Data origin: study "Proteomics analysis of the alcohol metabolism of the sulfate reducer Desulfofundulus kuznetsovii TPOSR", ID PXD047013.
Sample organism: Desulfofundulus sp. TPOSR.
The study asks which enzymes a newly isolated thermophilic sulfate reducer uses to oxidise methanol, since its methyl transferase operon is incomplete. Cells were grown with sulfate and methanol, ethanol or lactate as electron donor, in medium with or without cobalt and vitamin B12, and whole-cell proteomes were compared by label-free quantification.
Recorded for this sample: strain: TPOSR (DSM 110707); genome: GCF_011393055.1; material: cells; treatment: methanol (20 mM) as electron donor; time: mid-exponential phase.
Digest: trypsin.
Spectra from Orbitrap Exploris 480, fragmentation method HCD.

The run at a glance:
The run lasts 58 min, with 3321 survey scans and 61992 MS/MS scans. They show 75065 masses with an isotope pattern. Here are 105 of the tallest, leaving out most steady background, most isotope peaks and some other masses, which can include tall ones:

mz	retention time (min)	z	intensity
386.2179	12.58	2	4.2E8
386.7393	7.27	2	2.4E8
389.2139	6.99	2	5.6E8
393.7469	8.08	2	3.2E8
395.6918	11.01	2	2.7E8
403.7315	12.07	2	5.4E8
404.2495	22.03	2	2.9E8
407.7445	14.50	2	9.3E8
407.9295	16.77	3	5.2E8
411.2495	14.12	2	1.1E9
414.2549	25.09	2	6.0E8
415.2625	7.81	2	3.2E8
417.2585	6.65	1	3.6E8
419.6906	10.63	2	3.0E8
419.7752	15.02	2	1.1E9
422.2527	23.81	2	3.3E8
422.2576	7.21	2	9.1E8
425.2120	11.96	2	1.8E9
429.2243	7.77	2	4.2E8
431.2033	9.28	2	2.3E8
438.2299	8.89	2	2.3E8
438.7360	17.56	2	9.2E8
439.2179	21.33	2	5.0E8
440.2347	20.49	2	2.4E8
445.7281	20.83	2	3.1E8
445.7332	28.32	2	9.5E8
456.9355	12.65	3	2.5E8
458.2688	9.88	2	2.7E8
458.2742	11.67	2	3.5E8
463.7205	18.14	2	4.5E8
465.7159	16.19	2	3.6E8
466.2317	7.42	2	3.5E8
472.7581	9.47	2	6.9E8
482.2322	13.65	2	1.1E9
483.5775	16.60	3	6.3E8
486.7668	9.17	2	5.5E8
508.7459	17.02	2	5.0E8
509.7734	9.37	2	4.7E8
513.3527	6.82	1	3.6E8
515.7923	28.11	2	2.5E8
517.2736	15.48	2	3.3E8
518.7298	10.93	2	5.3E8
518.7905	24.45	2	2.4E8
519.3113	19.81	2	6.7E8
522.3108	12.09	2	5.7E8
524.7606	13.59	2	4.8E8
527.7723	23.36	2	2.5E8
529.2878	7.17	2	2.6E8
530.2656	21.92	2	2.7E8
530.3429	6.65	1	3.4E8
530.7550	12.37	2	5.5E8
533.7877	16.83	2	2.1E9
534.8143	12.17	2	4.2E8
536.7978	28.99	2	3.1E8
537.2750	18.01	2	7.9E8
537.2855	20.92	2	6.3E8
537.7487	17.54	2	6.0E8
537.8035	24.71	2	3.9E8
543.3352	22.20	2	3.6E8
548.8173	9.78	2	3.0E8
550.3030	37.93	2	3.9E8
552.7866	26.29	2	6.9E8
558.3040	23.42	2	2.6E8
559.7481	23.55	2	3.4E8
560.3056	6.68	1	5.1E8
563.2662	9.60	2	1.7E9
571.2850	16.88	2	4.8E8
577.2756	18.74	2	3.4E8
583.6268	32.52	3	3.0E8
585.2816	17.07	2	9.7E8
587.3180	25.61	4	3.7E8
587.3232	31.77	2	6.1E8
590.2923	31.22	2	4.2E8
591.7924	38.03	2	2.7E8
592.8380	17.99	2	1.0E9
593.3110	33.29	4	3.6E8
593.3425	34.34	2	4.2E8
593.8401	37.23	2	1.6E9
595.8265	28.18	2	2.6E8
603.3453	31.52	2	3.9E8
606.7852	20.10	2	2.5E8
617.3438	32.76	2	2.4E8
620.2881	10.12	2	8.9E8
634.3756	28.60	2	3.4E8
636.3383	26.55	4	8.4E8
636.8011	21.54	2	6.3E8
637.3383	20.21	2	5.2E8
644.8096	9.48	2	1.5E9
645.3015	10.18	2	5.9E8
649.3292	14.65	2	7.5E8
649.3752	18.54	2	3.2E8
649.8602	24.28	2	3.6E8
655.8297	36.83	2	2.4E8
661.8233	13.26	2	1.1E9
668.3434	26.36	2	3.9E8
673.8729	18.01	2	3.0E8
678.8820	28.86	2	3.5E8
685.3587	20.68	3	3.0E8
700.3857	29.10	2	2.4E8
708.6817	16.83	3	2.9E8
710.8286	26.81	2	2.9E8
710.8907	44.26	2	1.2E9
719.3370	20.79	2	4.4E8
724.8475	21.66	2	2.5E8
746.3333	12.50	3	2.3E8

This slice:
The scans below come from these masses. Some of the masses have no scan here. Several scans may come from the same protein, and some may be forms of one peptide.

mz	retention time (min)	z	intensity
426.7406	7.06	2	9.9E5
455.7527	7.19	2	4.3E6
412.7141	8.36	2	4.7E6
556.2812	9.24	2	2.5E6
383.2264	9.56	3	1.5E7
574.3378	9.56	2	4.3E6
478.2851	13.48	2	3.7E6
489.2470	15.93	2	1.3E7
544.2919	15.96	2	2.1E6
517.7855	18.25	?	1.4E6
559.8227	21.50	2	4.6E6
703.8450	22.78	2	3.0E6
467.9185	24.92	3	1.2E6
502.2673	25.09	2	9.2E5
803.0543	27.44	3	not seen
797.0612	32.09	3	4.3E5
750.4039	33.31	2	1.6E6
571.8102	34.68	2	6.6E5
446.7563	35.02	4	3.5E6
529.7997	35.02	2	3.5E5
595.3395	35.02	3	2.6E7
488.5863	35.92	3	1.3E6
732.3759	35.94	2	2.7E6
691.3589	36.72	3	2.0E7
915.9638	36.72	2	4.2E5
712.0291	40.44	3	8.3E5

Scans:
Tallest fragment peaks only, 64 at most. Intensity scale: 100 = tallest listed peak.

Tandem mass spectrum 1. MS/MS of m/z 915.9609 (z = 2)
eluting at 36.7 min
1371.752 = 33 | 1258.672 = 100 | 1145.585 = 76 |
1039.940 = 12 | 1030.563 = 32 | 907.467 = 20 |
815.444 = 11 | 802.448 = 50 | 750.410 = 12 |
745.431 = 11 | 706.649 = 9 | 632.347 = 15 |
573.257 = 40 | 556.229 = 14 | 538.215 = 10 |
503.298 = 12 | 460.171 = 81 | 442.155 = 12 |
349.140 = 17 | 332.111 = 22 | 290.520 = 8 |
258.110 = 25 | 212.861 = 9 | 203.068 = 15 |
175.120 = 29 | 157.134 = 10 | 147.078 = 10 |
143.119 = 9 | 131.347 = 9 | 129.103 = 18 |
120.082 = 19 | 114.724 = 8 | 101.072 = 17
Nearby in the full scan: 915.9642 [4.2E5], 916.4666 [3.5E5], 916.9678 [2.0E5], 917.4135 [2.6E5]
Identified fragments: imm. Q 101.072 | y(1) 175.120 | b(2) 203.068 | internal EQ 258.110 | b(3) 332.111 | b(4)-H2O 442.155 | b(4) 460.171 | y(4) 503.298 | b(5)-NH3 556.229 | b(5) 573.257 | y(5) 632.347 | y(6) 745.431 | y(13)++ 750.410 | y(7) 802.448 | y(9) 1030.563 | y(10) 1145.585 | y(11) 1258.672 | y(12) 1371.752
Proposed peptides:
#1 SDEQILDDLGIEEAKR (0.99)

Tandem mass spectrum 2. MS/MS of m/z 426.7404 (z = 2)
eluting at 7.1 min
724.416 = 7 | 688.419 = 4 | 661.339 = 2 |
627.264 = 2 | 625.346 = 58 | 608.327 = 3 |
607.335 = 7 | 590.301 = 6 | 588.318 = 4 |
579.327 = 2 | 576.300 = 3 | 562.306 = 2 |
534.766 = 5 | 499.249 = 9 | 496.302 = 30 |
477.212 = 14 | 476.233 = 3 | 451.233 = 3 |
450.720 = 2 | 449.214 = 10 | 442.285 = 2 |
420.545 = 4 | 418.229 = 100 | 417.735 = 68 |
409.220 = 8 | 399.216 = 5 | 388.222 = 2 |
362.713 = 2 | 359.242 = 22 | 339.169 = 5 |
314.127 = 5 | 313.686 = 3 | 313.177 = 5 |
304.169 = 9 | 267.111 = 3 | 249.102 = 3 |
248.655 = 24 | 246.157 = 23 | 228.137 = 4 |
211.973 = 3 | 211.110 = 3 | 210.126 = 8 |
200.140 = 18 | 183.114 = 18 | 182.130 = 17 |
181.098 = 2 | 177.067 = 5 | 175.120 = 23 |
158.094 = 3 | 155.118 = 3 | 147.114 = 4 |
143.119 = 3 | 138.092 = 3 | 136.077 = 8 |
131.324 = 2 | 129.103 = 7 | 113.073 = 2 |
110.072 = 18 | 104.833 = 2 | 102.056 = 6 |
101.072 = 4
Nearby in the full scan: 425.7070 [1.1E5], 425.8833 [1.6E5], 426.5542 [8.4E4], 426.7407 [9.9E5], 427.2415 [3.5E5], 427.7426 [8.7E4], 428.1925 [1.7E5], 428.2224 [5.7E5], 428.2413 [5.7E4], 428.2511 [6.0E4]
Identified fragments: a(1) 101.072 | imm. E 102.056 | imm. H 110.072 | y(1)-NH3 158.094 | y(1) 175.120 | a(2) 200.140 | b(2)-H2O 210.126 | b(2)-NH3 211.110 | b(2) 228.137 | y(2) 246.157 | y(4)++ 248.655 | internal EH-H2O 249.102 | internal EH 267.111 | b(5)++ 304.169 | y(5)++ 313.177 | b(3)-H2O 339.169 | y(3) 359.242 | y(6)++ 362.713 | parent-H2O++ 417.735 | parent-NH3++ 418.229 | internal EHIA 451.233 | b(4)-H2O 476.233 | b(4)-NH3 477.212 | y(4) 496.302 | b(5)-NH3 590.301 | y(5)-H2O 607.335 | y(5) 625.346 | b(6)-NH3 661.339 | y(6) 724.416
Proposed peptides:
#1 QVEHIAR (0.99)

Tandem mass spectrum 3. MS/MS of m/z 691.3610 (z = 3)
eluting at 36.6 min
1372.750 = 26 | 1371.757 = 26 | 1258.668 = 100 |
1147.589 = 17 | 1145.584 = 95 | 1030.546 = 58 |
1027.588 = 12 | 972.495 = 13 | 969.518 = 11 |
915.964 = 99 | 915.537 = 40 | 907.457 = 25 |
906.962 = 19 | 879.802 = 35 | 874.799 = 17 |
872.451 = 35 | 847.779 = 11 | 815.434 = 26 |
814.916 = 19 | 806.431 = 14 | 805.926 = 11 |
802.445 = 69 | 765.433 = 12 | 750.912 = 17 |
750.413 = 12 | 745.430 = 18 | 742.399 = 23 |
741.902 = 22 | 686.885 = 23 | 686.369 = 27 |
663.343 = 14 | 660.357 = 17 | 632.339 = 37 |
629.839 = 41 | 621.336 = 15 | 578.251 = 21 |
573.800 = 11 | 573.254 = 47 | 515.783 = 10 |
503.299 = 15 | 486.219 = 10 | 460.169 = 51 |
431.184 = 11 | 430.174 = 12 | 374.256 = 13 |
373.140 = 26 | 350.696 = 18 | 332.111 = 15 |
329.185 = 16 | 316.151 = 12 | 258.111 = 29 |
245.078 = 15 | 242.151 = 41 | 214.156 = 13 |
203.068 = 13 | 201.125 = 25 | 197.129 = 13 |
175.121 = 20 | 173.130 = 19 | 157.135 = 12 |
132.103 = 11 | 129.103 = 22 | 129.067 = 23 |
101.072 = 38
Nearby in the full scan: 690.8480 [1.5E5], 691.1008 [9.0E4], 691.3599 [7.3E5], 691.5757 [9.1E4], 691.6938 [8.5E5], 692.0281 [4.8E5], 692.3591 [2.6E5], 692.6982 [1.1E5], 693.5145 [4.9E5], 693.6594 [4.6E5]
Against scan 1, this peptide measures about 241.15 Da heavier. The two peak together, so the shorter may have broken off the longer in the ion source. Shared peaks include that scan's y(5), y(6), y(7), y(9), y(10), y(11), y(12) and y(13)++. Moved by the same mass: that scan's b(3) to 573.254 (b(6) here).
Identified fragments: a(2) 101.072 | b(2) 129.067 | internal IS-CO 173.130 | y(1) 175.121 | internal IS 201.125 | internal SD 203.068 | a(3) 214.156 | b(3) 242.151 | internal DE 245.078 | internal EQ 258.111 | internal ISD 316.151 | b(4) 329.185 | internal SDE 332.111 | internal DEQ 373.140 | y(3) 374.256 | internal SDEQ 460.169 | internal DEQI 486.219 | y(4) 503.299 | y(9)++ 515.783 | b(6) 573.254 | y(11)-NH3++ 621.336 | y(11)++ 629.839 | y(5) 632.339 | y(12)++ 686.369 | y(13)-NH3++ 741.902 | y(13)-NH3++ M+1 742.399 | y(6) 745.430 | y(13)++ 750.413 | y(13)++ M+1 750.912 | y(7) 802.445 | y(14)-H2O++ 805.926 | y(14)-NH3++ 806.431 | y(15)++ 872.451 | y(16)-H2O++ 906.962 | y(16)-NH3++ 907.457 | y(8) 915.537 | y(16)++ 915.964 | y(17)++ 972.495 | y(9) 1030.546 | y(10) 1145.584 | y(11) 1258.668 | y(12) 1371.757 | y(12) M+1 1372.750
Proposed peptides:
#1 GAISDEQILDDLGIEEAKR (0.99)

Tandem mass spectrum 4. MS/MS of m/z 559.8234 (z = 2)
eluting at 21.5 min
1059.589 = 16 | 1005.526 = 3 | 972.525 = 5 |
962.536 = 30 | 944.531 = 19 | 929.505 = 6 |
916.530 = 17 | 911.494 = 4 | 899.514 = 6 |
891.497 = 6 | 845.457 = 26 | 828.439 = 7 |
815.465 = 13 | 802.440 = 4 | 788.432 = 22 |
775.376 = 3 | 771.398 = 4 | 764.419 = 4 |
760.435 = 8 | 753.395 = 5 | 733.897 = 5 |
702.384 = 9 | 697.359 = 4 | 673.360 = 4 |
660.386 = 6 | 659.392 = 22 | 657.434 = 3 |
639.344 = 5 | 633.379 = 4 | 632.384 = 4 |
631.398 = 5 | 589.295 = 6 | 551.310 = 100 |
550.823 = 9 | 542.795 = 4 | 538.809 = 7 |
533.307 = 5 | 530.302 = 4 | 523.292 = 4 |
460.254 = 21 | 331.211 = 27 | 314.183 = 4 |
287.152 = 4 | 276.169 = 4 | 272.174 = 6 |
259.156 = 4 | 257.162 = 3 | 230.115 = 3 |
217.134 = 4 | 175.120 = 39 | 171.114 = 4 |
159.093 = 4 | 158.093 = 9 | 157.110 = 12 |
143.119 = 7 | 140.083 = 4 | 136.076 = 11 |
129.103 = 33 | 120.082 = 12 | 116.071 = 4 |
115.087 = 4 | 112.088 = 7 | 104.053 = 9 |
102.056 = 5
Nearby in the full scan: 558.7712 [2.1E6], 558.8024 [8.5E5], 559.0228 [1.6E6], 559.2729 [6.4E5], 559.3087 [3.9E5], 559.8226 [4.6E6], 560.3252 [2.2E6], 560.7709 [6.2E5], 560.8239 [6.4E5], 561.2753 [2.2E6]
Identified fragments: imm. E 102.056 | imm. R-NH3 112.088 | imm. F 120.082 | y(1)-H2O 157.110 | y(1)-NH3 158.093 | y(1) 175.120 | y(2)-NH3 257.162 | b(2)-NH3 287.152 | y(3)-NH3 314.183 | y(3) 331.211 | y(4) 460.254 | parent-NH3++ 551.310 | y(5) 589.295 | a(5) 631.398 | b(5) 659.392 | y(6) 702.384 | a(6) 760.435 | b(6) 788.432 | y(7) 815.465 | b(7) 845.457 | a(8) 916.530 | b(8) 944.531 | y(8) 962.536
Proposed peptides:
#1 RFILEEGVR (0.99)

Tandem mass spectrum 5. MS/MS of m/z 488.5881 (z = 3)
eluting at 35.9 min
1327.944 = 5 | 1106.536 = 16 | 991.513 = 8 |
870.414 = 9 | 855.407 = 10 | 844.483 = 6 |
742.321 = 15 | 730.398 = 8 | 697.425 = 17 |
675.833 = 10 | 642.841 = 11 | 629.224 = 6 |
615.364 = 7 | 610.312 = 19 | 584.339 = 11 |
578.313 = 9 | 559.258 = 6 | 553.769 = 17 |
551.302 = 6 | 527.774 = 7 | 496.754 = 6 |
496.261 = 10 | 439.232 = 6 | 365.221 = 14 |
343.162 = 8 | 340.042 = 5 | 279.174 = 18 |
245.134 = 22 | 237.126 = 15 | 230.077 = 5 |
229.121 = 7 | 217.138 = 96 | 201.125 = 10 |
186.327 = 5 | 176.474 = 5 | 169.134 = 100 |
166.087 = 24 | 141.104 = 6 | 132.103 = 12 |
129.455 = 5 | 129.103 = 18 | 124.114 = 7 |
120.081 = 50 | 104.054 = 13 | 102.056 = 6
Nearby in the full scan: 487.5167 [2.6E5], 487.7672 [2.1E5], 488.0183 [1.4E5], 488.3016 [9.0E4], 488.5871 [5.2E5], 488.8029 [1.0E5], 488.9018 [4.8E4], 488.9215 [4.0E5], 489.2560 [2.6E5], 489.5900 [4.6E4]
Identified fragments: imm. M 104.054 | imm. F 120.081 | y(1) 166.087 | internal LD-CO 201.125 | a(2) 217.138 | internal LD 229.121 | internal DN 230.077 | y(2) 237.126 | b(2) 245.134 | internal LDN 343.162 | y(3) 365.221 | y(7)++ 439.232 | y(8)++ 496.261 | y(9)++ 553.769 | y(10)++ 610.312 | y(5) 615.364 | y(11)++ 675.833 | y(6) 730.398 | y(8) 991.513 | y(9) 1106.536
Proposed peptides:
#1 LMLDNFDHIKAF (0.99)

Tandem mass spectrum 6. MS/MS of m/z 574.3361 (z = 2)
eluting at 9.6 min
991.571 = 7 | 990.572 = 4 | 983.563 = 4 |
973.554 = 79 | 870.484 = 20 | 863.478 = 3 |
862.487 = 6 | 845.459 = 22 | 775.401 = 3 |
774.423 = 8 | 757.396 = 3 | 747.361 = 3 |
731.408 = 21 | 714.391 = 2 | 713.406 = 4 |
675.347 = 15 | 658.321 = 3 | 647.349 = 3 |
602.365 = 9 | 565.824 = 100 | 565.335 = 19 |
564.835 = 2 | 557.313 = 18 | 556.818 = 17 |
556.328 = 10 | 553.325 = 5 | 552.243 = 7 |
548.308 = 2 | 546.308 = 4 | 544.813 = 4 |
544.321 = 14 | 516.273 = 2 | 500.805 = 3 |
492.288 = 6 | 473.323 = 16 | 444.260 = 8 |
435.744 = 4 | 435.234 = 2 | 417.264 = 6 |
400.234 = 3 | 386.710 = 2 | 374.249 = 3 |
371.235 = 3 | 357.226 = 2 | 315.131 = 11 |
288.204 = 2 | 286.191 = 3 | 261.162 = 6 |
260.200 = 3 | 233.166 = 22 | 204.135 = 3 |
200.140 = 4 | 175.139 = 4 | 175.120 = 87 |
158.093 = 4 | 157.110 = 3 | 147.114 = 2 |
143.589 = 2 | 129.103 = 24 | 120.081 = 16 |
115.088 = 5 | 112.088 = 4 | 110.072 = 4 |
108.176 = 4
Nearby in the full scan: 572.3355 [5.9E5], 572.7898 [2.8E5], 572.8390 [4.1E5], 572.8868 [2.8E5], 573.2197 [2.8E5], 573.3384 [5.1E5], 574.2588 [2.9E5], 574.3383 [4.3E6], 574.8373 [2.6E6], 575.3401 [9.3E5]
Identified fragments: imm. R-NH3 112.088 | imm. F 120.081 | y(1)-H2O 157.110 | y(1)-NH3 158.093 | y(1) 175.120 | internal AK 200.140 | a(2) 233.166 | b(2) 261.162 | y(2)-NH3 286.191 | y(3)-NH3 357.226 | b(3)-NH3 400.234 | b(3) 417.264 | y(7)-NH3++ 435.744 | y(7)++ 444.260 | y(4) 473.323 | y(8)-NH3++ 492.288 | y(8)++ 500.805 | b(4) 546.308 | parent-H2O++ 565.335 | parent-NH3++ 565.824 | y(5) 602.365 | b(5)-NH3 658.321 | b(5) 675.347 | y(6)-H2O 713.406 | y(6) 731.408 | b(6)-NH3 757.396 | b(6) 774.423 | b(7) 845.459 | y(7)-NH3 870.484 | b(8) 973.554 | y(8)-NH3 983.563
Proposed peptides:
#1 FIREEVAKR (0.99)

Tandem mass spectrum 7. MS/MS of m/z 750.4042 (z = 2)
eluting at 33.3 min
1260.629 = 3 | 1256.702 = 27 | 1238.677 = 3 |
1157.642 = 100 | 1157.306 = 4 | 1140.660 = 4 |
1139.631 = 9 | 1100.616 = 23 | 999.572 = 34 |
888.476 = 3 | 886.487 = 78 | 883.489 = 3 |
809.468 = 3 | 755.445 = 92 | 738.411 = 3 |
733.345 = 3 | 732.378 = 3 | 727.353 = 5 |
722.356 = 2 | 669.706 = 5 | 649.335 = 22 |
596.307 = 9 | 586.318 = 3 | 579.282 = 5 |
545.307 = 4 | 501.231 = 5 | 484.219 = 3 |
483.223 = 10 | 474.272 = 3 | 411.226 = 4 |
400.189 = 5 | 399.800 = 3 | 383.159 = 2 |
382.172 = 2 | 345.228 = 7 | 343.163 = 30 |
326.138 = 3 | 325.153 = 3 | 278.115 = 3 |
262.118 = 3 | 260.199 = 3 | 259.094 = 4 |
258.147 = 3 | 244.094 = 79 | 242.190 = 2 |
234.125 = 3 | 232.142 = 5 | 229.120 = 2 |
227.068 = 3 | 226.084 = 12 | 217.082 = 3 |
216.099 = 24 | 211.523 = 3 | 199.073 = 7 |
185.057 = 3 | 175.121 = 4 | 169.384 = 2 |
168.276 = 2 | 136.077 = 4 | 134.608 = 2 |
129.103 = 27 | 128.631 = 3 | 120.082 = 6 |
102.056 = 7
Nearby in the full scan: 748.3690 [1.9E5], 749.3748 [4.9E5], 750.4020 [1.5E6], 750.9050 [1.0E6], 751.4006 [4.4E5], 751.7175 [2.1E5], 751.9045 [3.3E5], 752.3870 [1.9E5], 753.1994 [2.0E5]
Identified fragments: imm. E 102.056 | y(1) 175.121 | a(2) 216.099 | b(2)-H2O 226.084 | b(2)-NH3 227.068 | internal EV 229.120 | y(2) 232.142 | b(2) 244.094 | internal VGT 258.147 | b(3)-H2O 325.153 | b(3)-NH3 326.138 | b(3) 343.163 | y(3) 345.228 | b(4)-H2O 382.172 | b(4)-NH3 383.159 | b(4) 400.189 | internal PIAE 411.226 | y(4) 474.272 | b(5)-H2O 483.223 | b(5) 501.231 | y(5) 545.307 | b(6)-H2O 596.307 | b(7)-H2O 727.353 | y(7)-NH3 738.411 | y(7) 755.445 | y(8) 886.487 | y(9) 999.572 | y(10) 1100.616 | y(11)-H2O 1139.631 | y(11) 1157.642 | y(12) 1256.702
Proposed peptides:
#1 NEVGTIMPIAEIGR (0.99)

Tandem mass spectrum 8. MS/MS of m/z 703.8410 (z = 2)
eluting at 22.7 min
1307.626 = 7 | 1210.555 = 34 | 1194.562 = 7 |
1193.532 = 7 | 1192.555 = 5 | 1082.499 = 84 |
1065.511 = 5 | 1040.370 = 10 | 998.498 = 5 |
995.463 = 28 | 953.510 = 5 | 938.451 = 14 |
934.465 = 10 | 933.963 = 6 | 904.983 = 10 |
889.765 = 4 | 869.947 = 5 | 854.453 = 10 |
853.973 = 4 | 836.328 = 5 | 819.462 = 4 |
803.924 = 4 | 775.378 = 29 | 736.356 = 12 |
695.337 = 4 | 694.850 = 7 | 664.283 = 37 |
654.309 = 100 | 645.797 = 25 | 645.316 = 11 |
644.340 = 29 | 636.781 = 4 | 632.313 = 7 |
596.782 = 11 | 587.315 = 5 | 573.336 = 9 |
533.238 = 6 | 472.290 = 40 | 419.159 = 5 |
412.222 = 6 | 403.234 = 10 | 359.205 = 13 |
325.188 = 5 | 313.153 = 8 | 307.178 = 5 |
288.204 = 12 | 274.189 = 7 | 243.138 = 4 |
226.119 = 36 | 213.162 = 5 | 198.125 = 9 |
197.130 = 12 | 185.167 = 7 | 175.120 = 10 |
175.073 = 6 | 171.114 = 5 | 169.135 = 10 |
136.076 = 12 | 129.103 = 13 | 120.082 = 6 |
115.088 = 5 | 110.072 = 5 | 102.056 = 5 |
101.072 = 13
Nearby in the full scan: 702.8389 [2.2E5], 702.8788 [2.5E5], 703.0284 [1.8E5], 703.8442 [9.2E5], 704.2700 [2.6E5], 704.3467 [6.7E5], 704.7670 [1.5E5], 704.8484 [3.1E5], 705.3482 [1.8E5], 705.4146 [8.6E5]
Identified fragments: imm. Q 101.072 | imm. Y 136.076 | a(2) 169.135 | y(1) 175.120 | b(2) 197.130 | internal PQ-CO 198.125 | internal PQ 226.119 | b(3)-H2O 307.178 | internal PQS 313.153 | b(3) 325.188 | y(3) 359.205 | b(4) 412.222 | y(4) 472.290 | y(10)-NH3++ 533.238 | y(5) 587.315 | y(11)-H2O++ 596.782 | b(6) 632.313 | y(6) 644.340 | y(12)-H2O++ 645.316 | y(12)-NH3++ 645.797 | y(12)++ 654.309 | internal PQSGYM 664.283 | parent-H2O++ 694.850 | parent-NH3++ 695.337 | y(7) 775.378 | y(8) 938.451 | y(9) 995.463 | y(10) 1082.499 | y(11)-H2O 1192.555 | y(11)-NH3 1193.532 | y(11) 1210.555 | y(12) 1307.626
Proposed peptides:
#1 VPQSGYMGDLPSR (0.90)

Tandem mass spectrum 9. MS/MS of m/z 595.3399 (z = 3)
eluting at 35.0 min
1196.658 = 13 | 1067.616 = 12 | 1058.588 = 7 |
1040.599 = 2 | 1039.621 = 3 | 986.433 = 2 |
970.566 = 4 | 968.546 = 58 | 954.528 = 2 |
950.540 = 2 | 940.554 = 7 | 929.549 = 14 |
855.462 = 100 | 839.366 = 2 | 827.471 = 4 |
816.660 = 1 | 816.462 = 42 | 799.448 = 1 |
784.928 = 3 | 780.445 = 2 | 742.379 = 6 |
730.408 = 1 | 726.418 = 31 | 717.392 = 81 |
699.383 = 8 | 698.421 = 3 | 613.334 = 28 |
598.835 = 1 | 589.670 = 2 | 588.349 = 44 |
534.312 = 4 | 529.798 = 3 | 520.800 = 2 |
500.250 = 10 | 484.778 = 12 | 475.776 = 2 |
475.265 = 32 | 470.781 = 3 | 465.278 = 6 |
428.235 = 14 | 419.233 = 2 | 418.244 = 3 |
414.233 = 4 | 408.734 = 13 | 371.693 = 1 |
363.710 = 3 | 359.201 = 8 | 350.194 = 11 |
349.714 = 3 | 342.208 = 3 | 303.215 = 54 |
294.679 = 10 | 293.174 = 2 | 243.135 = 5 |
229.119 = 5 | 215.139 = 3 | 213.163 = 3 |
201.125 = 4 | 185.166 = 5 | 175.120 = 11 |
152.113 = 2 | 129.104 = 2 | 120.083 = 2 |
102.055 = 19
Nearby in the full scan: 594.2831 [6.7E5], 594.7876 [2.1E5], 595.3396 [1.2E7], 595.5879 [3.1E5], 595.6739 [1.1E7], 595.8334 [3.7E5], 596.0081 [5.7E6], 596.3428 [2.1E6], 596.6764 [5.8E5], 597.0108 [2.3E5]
Identified fragments: imm. E 102.055 | y(2)++ 152.113 | y(1) 175.120 | internal LV-CO 185.166 | internal DL-CO 201.125 | internal LV 213.163 | internal LE-CO 215.139 | internal DL 229.119 | internal LE 243.135 | y(5)++ 294.679 | y(2) 303.215 | y(6)-H2O++ 350.194 | y(6)++ 359.201 | b(6)++ 363.710 | y(7)++ 408.734 | y(3) 418.244 | b(7)-H2O++ 419.233 | b(7)++ 428.235 | y(8)++ 465.278 | y(4) 475.265 | b(8)-H2O++ 475.776 | b(8)++ 484.778 | b(4) 500.250 | y(9)++ 529.798 | b(9)++ 534.312 | y(5) 588.349 | b(10)++ 598.835 | b(5) 613.334 | a(6) 698.421 | y(6)-H2O 699.383 | y(6) 717.392 | b(6) 726.418 | y(7) 816.462 | a(7) 827.471 | b(7) 855.462 | y(8) 929.549 | a(8) 940.554 | b(8)-H2O 950.540 | b(8) 968.546 | a(9) 1039.621 | y(9) 1058.588 | b(9) 1067.616 | b(10) 1196.658
Proposed peptides:
#1 LRDDLLELVELGDKR (0.98)

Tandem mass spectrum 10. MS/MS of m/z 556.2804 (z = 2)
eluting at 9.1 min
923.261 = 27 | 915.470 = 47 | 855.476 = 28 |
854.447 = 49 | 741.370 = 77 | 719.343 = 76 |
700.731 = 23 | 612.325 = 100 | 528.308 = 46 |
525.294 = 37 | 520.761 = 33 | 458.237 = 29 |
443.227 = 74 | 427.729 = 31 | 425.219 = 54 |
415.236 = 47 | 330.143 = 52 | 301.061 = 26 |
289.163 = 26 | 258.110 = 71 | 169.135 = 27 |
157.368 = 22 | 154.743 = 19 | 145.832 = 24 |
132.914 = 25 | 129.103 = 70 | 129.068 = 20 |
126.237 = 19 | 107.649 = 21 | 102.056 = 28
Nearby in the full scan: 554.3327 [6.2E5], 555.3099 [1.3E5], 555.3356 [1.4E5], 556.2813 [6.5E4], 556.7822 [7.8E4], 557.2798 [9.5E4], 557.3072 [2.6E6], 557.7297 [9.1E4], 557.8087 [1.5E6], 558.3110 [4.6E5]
Identified fragments: imm. E 102.056 | b(2) 129.068 | b(3) 258.110 | y(2) 289.163 | y(7)++ 427.729 | y(9)++ 520.761 | y(4) 525.294 | y(5) 612.325 | y(6) 741.370 | y(7) 854.447
Proposed peptides:
#1 AGELESHVNR (0.99)

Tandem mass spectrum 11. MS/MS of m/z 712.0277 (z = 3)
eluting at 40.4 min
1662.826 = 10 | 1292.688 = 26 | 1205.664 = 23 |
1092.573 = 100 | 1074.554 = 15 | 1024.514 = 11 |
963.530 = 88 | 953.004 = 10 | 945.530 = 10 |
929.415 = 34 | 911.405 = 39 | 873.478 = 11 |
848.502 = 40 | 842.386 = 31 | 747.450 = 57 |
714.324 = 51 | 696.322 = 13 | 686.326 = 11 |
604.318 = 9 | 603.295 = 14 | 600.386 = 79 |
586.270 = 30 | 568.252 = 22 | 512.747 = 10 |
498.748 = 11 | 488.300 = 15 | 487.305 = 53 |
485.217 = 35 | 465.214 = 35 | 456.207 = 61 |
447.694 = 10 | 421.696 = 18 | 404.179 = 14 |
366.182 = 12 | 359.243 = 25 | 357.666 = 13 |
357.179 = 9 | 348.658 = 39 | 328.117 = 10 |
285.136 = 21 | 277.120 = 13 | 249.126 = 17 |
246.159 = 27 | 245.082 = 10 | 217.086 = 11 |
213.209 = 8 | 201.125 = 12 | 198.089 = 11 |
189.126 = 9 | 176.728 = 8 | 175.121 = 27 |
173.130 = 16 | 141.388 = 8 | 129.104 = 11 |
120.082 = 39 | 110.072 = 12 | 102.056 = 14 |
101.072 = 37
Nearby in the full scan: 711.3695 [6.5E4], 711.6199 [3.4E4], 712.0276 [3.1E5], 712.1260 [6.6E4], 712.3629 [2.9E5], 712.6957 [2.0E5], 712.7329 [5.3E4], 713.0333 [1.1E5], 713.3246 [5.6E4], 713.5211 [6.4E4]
Identified fragments: imm. Q 101.072 | imm. E 102.056 | imm. H 110.072 | imm. F 120.082 | internal SL-CO 173.130 | y(1) 175.121 | internal SL 201.125 | y(2) 246.159 | internal TF 249.126 | b(2) 285.136 | b(6)-H2O++ 348.658 | b(6)++ 357.666 | y(3) 359.243 | b(7)++ 421.696 | b(8)-H2O++ 456.207 | b(8)++ 465.214 | b(4) 485.217 | y(4) 487.305 | b(9)-H2O++ 512.747 | b(5)-H2O 568.252 | b(5) 586.270 | y(5) 600.386 | a(6) 686.326 | b(6)-H2O 696.322 | b(6) 714.324 | y(6) 747.450 | b(7) 842.386 | y(7) 848.502 | b(8)-H2O 911.405 | b(8) 929.415 | y(8)-H2O 945.530 | y(8) 963.530 | y(9)-H2O 1074.554 | y(9) 1092.573 | y(10) 1205.664 | y(11) 1292.688
Proposed peptides:
#1 HFAETQQSLEDTFLQLAR (0.99)

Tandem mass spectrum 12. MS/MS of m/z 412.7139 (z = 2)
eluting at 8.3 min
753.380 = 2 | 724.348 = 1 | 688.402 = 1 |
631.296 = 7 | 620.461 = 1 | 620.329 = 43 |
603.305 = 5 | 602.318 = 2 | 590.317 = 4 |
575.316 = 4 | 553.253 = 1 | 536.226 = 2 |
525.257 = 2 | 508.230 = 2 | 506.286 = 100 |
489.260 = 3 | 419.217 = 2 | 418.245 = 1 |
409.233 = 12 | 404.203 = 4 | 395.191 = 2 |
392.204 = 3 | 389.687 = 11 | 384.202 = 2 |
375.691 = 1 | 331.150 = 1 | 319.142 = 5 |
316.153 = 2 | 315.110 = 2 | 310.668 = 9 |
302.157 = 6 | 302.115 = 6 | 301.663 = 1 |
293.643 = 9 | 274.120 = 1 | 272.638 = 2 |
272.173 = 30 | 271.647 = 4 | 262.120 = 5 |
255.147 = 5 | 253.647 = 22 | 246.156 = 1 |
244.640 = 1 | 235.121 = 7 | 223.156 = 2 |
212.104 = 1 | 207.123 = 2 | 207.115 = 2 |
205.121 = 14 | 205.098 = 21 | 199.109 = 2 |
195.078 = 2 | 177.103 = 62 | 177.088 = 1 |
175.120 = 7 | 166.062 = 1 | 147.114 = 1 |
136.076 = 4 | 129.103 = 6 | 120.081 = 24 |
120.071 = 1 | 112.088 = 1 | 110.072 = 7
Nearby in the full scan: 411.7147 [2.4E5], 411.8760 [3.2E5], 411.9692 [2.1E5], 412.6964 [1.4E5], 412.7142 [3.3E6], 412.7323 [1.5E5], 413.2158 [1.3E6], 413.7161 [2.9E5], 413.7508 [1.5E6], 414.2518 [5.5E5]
Identified fragments: imm. H 110.072 | imm. R-NH3 112.088 | imm. F 120.081 | y(1) 175.120 | a(2) 177.103 | b(2) 205.098 | internal NP 212.104 | internal PH 235.121 | y(4)++ 253.647 | y(2)-NH3 255.147 | internal FN 262.120 | y(2) 272.173 | b(3)-NH3 302.115 | y(5)-NH3++ 302.157 | y(5)++ 310.668 | b(3) 319.142 | y(6)-NH3++ 375.691 | y(6)++ 384.202 | y(3)-NH3 392.204 | parent-NH3++ 404.203 | y(3) 409.233 | y(4)-NH3 489.260 | y(4) 506.286 | a(5) 525.257 | b(5)-NH3 536.226 | b(5) 553.253 | y(5)-NH3 603.305 | y(5) 620.329
Proposed peptides:
#1 GFNPHPR (0.99)

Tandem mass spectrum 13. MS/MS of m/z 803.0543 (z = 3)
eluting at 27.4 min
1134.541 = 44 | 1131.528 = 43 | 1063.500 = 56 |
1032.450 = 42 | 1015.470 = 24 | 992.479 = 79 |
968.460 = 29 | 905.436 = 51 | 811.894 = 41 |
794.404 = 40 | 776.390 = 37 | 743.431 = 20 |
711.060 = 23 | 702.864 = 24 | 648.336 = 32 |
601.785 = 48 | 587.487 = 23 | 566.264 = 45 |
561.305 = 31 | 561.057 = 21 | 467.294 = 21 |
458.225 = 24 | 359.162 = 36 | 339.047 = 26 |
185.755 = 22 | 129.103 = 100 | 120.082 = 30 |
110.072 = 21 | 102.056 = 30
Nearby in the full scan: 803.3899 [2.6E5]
Identified fragments: imm. E 102.056 | b(4) 359.162 | b(5) 458.225 | y(5) 561.305 | y(6) 648.336 | y(7) 776.390 | y(8) 905.436 | y(9) 992.479 | b(11) 1032.450 | y(10) 1063.500 | b(12) 1131.528 | y(11) 1134.541
Proposed peptides:
#1 ATGEVSAASQ[+0.9840]EVAAAASEQSGTVER (0.85)
#2 ATGEVSAASQEVAAAASEQSGTVER at M+1 (0.05)
Deamidation and a 13C precursor both add about 1 Da.

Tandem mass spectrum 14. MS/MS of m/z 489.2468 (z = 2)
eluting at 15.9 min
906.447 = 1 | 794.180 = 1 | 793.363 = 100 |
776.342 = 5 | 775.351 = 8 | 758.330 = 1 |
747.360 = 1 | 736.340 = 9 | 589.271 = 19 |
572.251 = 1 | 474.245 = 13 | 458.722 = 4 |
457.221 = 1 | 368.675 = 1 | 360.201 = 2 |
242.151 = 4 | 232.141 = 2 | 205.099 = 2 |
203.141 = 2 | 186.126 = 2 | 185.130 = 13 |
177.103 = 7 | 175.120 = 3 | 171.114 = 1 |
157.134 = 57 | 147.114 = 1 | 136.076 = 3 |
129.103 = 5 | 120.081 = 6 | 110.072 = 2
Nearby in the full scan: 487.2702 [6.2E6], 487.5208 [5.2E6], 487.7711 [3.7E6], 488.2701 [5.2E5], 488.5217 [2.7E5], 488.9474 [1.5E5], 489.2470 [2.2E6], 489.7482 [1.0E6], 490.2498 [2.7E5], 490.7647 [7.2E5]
Identified fragments: imm. F 120.081 | a(2) 157.134 | internal IG 171.114 | y(1) 175.120 | internal GF-CO 177.103 | b(2) 185.130 | internal GF 205.099 | y(2) 232.141 | b(3) 242.151 | y(3) 360.201 | y(6)++ 368.675 | y(4)-NH3 457.221 | y(4) 474.245 | y(5)-NH3 572.251 | y(5) 589.271 | y(6) 736.340 | y(7)-H2O 775.351 | y(7)-NH3 776.342 | y(7) 793.363 | y(8) 906.447
Proposed peptides:
#1 AIGFDNQGR (0.99)

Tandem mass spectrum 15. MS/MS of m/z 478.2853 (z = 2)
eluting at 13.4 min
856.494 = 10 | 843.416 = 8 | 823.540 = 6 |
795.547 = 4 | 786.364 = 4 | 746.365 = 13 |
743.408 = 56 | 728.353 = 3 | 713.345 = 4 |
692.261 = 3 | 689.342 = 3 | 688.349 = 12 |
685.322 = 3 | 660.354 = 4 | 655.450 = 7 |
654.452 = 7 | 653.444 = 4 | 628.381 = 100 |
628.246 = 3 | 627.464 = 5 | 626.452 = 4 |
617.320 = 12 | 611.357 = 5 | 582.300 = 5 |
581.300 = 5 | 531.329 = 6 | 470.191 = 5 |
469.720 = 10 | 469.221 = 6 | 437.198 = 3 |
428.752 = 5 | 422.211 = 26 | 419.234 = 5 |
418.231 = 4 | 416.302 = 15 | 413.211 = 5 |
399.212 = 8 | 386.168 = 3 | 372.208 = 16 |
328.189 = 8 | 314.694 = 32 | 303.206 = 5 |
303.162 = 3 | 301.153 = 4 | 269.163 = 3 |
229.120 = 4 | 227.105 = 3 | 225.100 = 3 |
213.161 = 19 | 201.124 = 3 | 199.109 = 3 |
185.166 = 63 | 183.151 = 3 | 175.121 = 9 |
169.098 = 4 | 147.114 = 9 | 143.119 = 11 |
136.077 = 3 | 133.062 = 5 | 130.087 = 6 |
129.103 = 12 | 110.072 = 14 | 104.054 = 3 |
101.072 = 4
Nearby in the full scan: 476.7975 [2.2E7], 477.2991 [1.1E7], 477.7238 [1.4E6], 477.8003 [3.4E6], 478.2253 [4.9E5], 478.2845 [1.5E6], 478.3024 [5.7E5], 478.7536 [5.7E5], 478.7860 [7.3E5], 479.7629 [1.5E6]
Identified fragments: y(1) 175.121 | a(2) 185.166 | internal ID-CO 201.124 | b(2) 213.161 | internal ID 229.120 | y(5)++ 314.694 | b(3) 328.189 | y(6)++ 372.208 | y(3) 416.302 | y(7)++ 428.752 | y(4) 531.329 | y(5)-NH3 611.357 | y(5) 628.381 | y(6) 743.408 | y(7) 856.494
Proposed peptides:
#1 VIDPDKIR (0.99)

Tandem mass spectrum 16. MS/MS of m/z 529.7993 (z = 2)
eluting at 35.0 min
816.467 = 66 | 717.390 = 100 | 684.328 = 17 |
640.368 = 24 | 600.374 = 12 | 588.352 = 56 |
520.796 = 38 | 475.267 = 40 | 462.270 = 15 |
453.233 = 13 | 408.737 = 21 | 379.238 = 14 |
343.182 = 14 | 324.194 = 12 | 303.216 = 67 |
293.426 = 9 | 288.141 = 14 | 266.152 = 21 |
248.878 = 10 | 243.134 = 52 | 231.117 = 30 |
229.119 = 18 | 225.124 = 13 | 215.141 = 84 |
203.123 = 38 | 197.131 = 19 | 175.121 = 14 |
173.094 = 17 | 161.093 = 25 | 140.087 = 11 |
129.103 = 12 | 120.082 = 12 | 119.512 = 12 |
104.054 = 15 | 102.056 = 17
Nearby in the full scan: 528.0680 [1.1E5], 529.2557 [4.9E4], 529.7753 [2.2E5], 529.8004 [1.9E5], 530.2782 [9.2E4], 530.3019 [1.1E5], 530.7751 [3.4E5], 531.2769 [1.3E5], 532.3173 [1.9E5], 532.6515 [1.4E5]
Compared with scan 9, the neutral mass is about 725.41 Da lighter. The two peak together, so the shorter may have broken off the longer in the ion source. Shared peaks include scan 9's y(1), y(2), y(4), y(5), y(6), y(7) and y(7)++. Shifted by that mass: that scan's b(8) to 243.134 (b(2) here).
Identified fragments: a(1) 102.056 | y(1) 175.121 | a(2) 215.141 | b(2)-H2O 225.124 | internal VE 229.119 | b(2) 243.134 | y(2) 303.216 | b(3)-H2O 324.194 | y(7)++ 408.737 | b(4)-H2O 453.233 | y(4) 475.267 | parent-H2O++ 520.796 | y(5) 588.352 | y(6) 717.390 | y(7) 816.467
Proposed peptides:
#1 ELVELGDKR (0.99)

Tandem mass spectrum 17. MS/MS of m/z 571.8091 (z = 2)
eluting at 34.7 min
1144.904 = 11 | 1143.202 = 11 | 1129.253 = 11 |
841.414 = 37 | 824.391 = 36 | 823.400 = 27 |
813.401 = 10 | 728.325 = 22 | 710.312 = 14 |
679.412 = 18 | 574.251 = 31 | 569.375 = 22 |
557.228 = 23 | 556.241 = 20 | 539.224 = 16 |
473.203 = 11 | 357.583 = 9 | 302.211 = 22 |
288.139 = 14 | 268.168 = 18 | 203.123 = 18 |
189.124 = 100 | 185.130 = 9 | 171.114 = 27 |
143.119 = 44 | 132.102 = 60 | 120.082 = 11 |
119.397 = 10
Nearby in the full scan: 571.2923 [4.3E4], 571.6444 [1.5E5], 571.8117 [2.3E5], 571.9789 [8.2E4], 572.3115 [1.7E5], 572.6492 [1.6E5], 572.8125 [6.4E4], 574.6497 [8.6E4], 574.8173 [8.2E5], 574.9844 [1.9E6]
Identified fragments: y(1) 132.102 | y(2)-H2O 171.114 | y(2) 189.124 | internal PGI 268.168 | y(3) 302.211 | b(5) 473.203 | b(6)-H2O 556.241 | b(6)-NH3 557.228 | y(6) 569.375 | b(6) 574.251 | b(8)-H2O 710.312 | b(8) 728.325 | b(9)-H2O 823.400 | b(9)-NH3 824.391 | b(9) 841.414
Proposed peptides:
#1 AGTENTPGIIGL (0.99)

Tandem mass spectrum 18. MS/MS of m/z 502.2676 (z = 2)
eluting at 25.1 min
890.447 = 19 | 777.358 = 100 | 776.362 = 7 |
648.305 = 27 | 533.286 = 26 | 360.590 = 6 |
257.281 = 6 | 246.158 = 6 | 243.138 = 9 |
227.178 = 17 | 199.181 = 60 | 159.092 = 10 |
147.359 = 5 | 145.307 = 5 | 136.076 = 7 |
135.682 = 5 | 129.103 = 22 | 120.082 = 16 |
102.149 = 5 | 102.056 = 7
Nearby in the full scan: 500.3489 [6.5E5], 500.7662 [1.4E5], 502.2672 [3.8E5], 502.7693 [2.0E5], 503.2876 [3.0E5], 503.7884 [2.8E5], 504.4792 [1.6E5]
Identified fragments: imm. E 102.056 | imm. W 159.092 | a(2) 199.181 | b(2) 227.178 | internal LE 243.138 | y(2) 246.158 | y(4) 533.286 | y(5) 648.305 | y(6) 777.358 | y(7) 890.447
Proposed peptides:
#1 LLEDTWAR (0.99)

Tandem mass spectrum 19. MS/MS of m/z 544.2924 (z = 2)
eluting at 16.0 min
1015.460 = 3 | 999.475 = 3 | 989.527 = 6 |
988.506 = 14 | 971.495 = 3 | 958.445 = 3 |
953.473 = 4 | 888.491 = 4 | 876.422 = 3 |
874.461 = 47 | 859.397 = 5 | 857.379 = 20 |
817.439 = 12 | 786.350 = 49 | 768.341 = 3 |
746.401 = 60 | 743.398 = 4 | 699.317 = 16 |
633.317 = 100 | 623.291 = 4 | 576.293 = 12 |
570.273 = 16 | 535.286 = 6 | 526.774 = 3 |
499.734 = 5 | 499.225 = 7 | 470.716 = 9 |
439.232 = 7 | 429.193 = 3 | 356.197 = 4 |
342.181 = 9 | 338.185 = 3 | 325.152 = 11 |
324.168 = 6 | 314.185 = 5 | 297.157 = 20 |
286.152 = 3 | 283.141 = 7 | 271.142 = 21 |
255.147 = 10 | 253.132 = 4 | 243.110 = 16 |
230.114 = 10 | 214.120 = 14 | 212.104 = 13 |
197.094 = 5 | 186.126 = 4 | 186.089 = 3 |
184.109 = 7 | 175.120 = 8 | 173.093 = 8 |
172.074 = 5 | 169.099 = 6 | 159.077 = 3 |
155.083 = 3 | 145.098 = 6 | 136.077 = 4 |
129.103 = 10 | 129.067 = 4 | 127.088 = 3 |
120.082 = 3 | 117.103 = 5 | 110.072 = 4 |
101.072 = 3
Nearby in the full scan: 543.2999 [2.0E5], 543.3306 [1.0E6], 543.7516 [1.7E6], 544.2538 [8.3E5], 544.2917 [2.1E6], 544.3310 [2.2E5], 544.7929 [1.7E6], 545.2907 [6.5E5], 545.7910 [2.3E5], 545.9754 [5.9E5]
Identified fragments: internal GA-CO 101.072 | internal GA 129.067 | internal NG 172.074 | y(1) 175.120 | a(2) 186.126 | b(2)-NH3 197.094 | b(2) 214.120 | internal NGA 243.110 | b(3)-H2O 253.132 | b(3) 271.142 | a(4) 314.185 | b(4)-H2O 324.168 | b(4)-NH3 325.152 | b(4) 342.181 | internal NGAI 356.197 | parent-H2O++ 535.286 | y(5) 576.293 | y(6) 633.317 | y(7) 746.401 | y(8) 817.439 | y(9) 874.461 | y(10) 988.506
Proposed peptides:
#1 VNGAIGGNMVR (0.99)

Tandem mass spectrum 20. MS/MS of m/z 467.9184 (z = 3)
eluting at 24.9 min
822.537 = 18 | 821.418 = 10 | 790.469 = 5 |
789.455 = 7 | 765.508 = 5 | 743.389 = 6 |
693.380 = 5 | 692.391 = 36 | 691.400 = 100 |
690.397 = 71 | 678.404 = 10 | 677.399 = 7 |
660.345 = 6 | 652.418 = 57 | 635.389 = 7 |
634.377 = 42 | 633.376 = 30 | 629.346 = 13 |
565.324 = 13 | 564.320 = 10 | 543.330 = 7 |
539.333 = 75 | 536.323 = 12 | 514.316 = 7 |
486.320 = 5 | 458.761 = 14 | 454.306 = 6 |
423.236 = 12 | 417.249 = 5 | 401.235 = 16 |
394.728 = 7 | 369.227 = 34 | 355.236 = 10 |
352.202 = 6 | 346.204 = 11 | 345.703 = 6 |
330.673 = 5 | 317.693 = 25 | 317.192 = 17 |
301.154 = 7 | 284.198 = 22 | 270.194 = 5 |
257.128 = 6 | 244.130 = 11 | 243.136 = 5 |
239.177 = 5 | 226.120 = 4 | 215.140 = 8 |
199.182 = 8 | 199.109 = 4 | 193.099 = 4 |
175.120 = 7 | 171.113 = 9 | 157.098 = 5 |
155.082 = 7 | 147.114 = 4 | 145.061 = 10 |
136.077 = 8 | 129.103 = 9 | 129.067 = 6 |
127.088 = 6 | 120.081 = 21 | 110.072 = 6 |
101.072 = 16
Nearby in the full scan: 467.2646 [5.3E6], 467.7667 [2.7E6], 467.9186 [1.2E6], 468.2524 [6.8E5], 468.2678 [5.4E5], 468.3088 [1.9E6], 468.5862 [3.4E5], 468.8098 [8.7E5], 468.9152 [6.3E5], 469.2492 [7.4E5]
Identified fragments: imm. H 110.072 | imm. F 120.081 | b(2)-NH3++ 127.088 | y(1)-H2O 129.103 | y(1) 147.114 | b(2) 270.194 | b(3) 401.235 | b(4) 514.316 | b(5) 629.346 | b(6) 743.389
Proposed peptides:
#1 RLMLDNFDHIK (0.75)

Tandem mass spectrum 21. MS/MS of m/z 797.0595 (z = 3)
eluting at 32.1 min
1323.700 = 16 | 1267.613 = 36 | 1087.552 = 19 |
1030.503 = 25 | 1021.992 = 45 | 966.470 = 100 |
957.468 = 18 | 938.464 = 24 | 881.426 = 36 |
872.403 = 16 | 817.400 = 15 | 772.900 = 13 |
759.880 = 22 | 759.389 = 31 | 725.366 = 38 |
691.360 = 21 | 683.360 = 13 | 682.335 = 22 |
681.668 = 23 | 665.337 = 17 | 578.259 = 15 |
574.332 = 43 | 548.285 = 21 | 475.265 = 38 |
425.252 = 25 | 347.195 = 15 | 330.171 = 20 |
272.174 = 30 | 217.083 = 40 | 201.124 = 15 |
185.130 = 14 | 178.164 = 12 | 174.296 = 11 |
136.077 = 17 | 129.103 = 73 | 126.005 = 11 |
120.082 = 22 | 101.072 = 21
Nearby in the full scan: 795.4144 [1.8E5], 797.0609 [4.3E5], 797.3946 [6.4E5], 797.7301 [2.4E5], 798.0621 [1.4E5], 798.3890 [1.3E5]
Identified fragments: imm. Q 101.072 | imm. F 120.082 | b(2) 217.083 | b(3) 330.171 | y(8)++ 425.252 | y(5) 475.265 | y(10)++ 548.285 | y(6) 574.332 | y(13)-NH3++ 682.335 | y(14)++ 759.389 | b(8) 872.403 | y(16)++ 881.426 | y(18)-H2O++ 957.468 | y(18)++ 966.470 | b(19)++ 1021.992 | y(19)++ 1030.503 | y(12) 1267.613
Proposed peptides:
#1 TDIQGIEDHLGDMDFKVAGTAR (0.99)

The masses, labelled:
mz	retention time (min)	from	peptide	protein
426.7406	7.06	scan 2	QVEHIAR	Methyl-accepting chemotaxis protein (A0A1M6AH07)
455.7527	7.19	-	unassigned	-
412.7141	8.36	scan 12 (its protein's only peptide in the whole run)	GFNPHPR	DUF2344 domain-containing protein (A0A6N7IMZ2) (rests on one peptide)
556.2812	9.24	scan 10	AGELESHVNR	Methyl-accepting chemotaxis protein (A0A1M6AH07)
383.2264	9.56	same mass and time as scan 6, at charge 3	FIREEVAKR	Methylmalonyl-CoA mutase, C-terminal domain (A0A1M6BJQ0)
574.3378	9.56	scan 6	FIREEVAKR	Methylmalonyl-CoA mutase, C-terminal domain (A0A1M6BJQ0)
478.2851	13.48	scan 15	VIDPDKIR	pnp
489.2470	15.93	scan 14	AIGFDNQGR	pnp
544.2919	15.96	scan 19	VNGAIGGNMVR	Small, acid-soluble spore protein, alpha/beta type (A0A6N7IVI4)
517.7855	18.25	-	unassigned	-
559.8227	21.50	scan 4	RFILEEGVR	pnp
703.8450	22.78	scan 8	VPQSGYMGDLPSR	Small, acid-soluble spore protein, alpha/beta type (A0A6N7IVI4)
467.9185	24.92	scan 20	RLMLDNFDHIK (uncertain)	mqnE, if the peptide is right
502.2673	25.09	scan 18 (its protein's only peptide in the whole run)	LLEDTWAR	Metal-binding trascriptional regulator, contains putative Fe-S cluster and ArsR family DNA binding domain (A0A1M6IR10) (rests on one peptide)
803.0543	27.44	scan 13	ATGEVSAASQ[+0.9840]EVAAAASEQSGTVER	Methyl-accepting chemotaxis protein (A0A1M6AH07)
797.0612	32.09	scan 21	TDIQGIEDHLGDMDFKVAGTAR	pnp
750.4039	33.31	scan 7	NEVGTIMPIAEIGR	iscS
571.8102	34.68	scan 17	AGTENTPGIIGL	iscS
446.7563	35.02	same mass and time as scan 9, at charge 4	LRDDLLELVELGDKR	ABC-2 type transport system ATP-binding protein (A0A1M6AMH7)
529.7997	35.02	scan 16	ELVELGDKR	ABC-2 type transport system ATP-binding protein (A0A1M6AMH7)
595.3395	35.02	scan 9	LRDDLLELVELGDKR	ABC-2 type transport system ATP-binding protein (A0A1M6AMH7)
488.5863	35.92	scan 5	LMLDNFDHIKAF	mqnE
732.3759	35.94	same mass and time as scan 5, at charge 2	LMLDNFDHIKAF	mqnE
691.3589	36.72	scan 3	GAISDEQILDDLGIEEAKR	pnp
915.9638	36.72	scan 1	SDEQILDDLGIEEAKR	pnp
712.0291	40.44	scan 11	HFAETQQSLEDTFLQLAR	ABC-2 type transport system ATP-binding protein (A0A1M6AMH7)

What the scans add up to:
- Scans 1, 3, 4, 14, 15 and 21: 6 peptides of Polyribonucleotide nucleotidyltransferase (pnp, A0A1M6B5I4, Desulfofundulus thermosubterraneus). These scans cover residues 318-326, 368-386, 490-511, 570-577 and 693-701 of its 731 residues.
- Scans 2, 10 and 13: 3 peptides of Methyl-accepting chemotaxis protein (SAMN02745219_00141, A0A1M6AH07, Desulfofundulus thermosubterraneus). These scans cover residues 564-570, 578-602 and 614-623 of its 627 residues.
- Scans 7 and 17: 2 peptides of Cysteine desulfurase IscS (iscS, A0A1M6IDC8, Desulfofundulus thermosubterraneus). These scans cover residues 152-165 and 237-248 of its 408 residues.
- Scans 8 and 19: 2 peptides of Small, acid-soluble spore protein, alpha/beta type (GFC01_15190, A0A6N7IVI4, Desulfofundulus thermobenzoicus). These scans cover residues 34-57 of its 85 residues.
- Scans 9, 11 and 16: 3 peptides of ABC-2 type transport system ATP-binding protein (SAMN02745219_00204, A0A1M6AMH7, Desulfofundulus thermosubterraneus). These scans cover residues 112-126 and 286-303 of its 308 residues.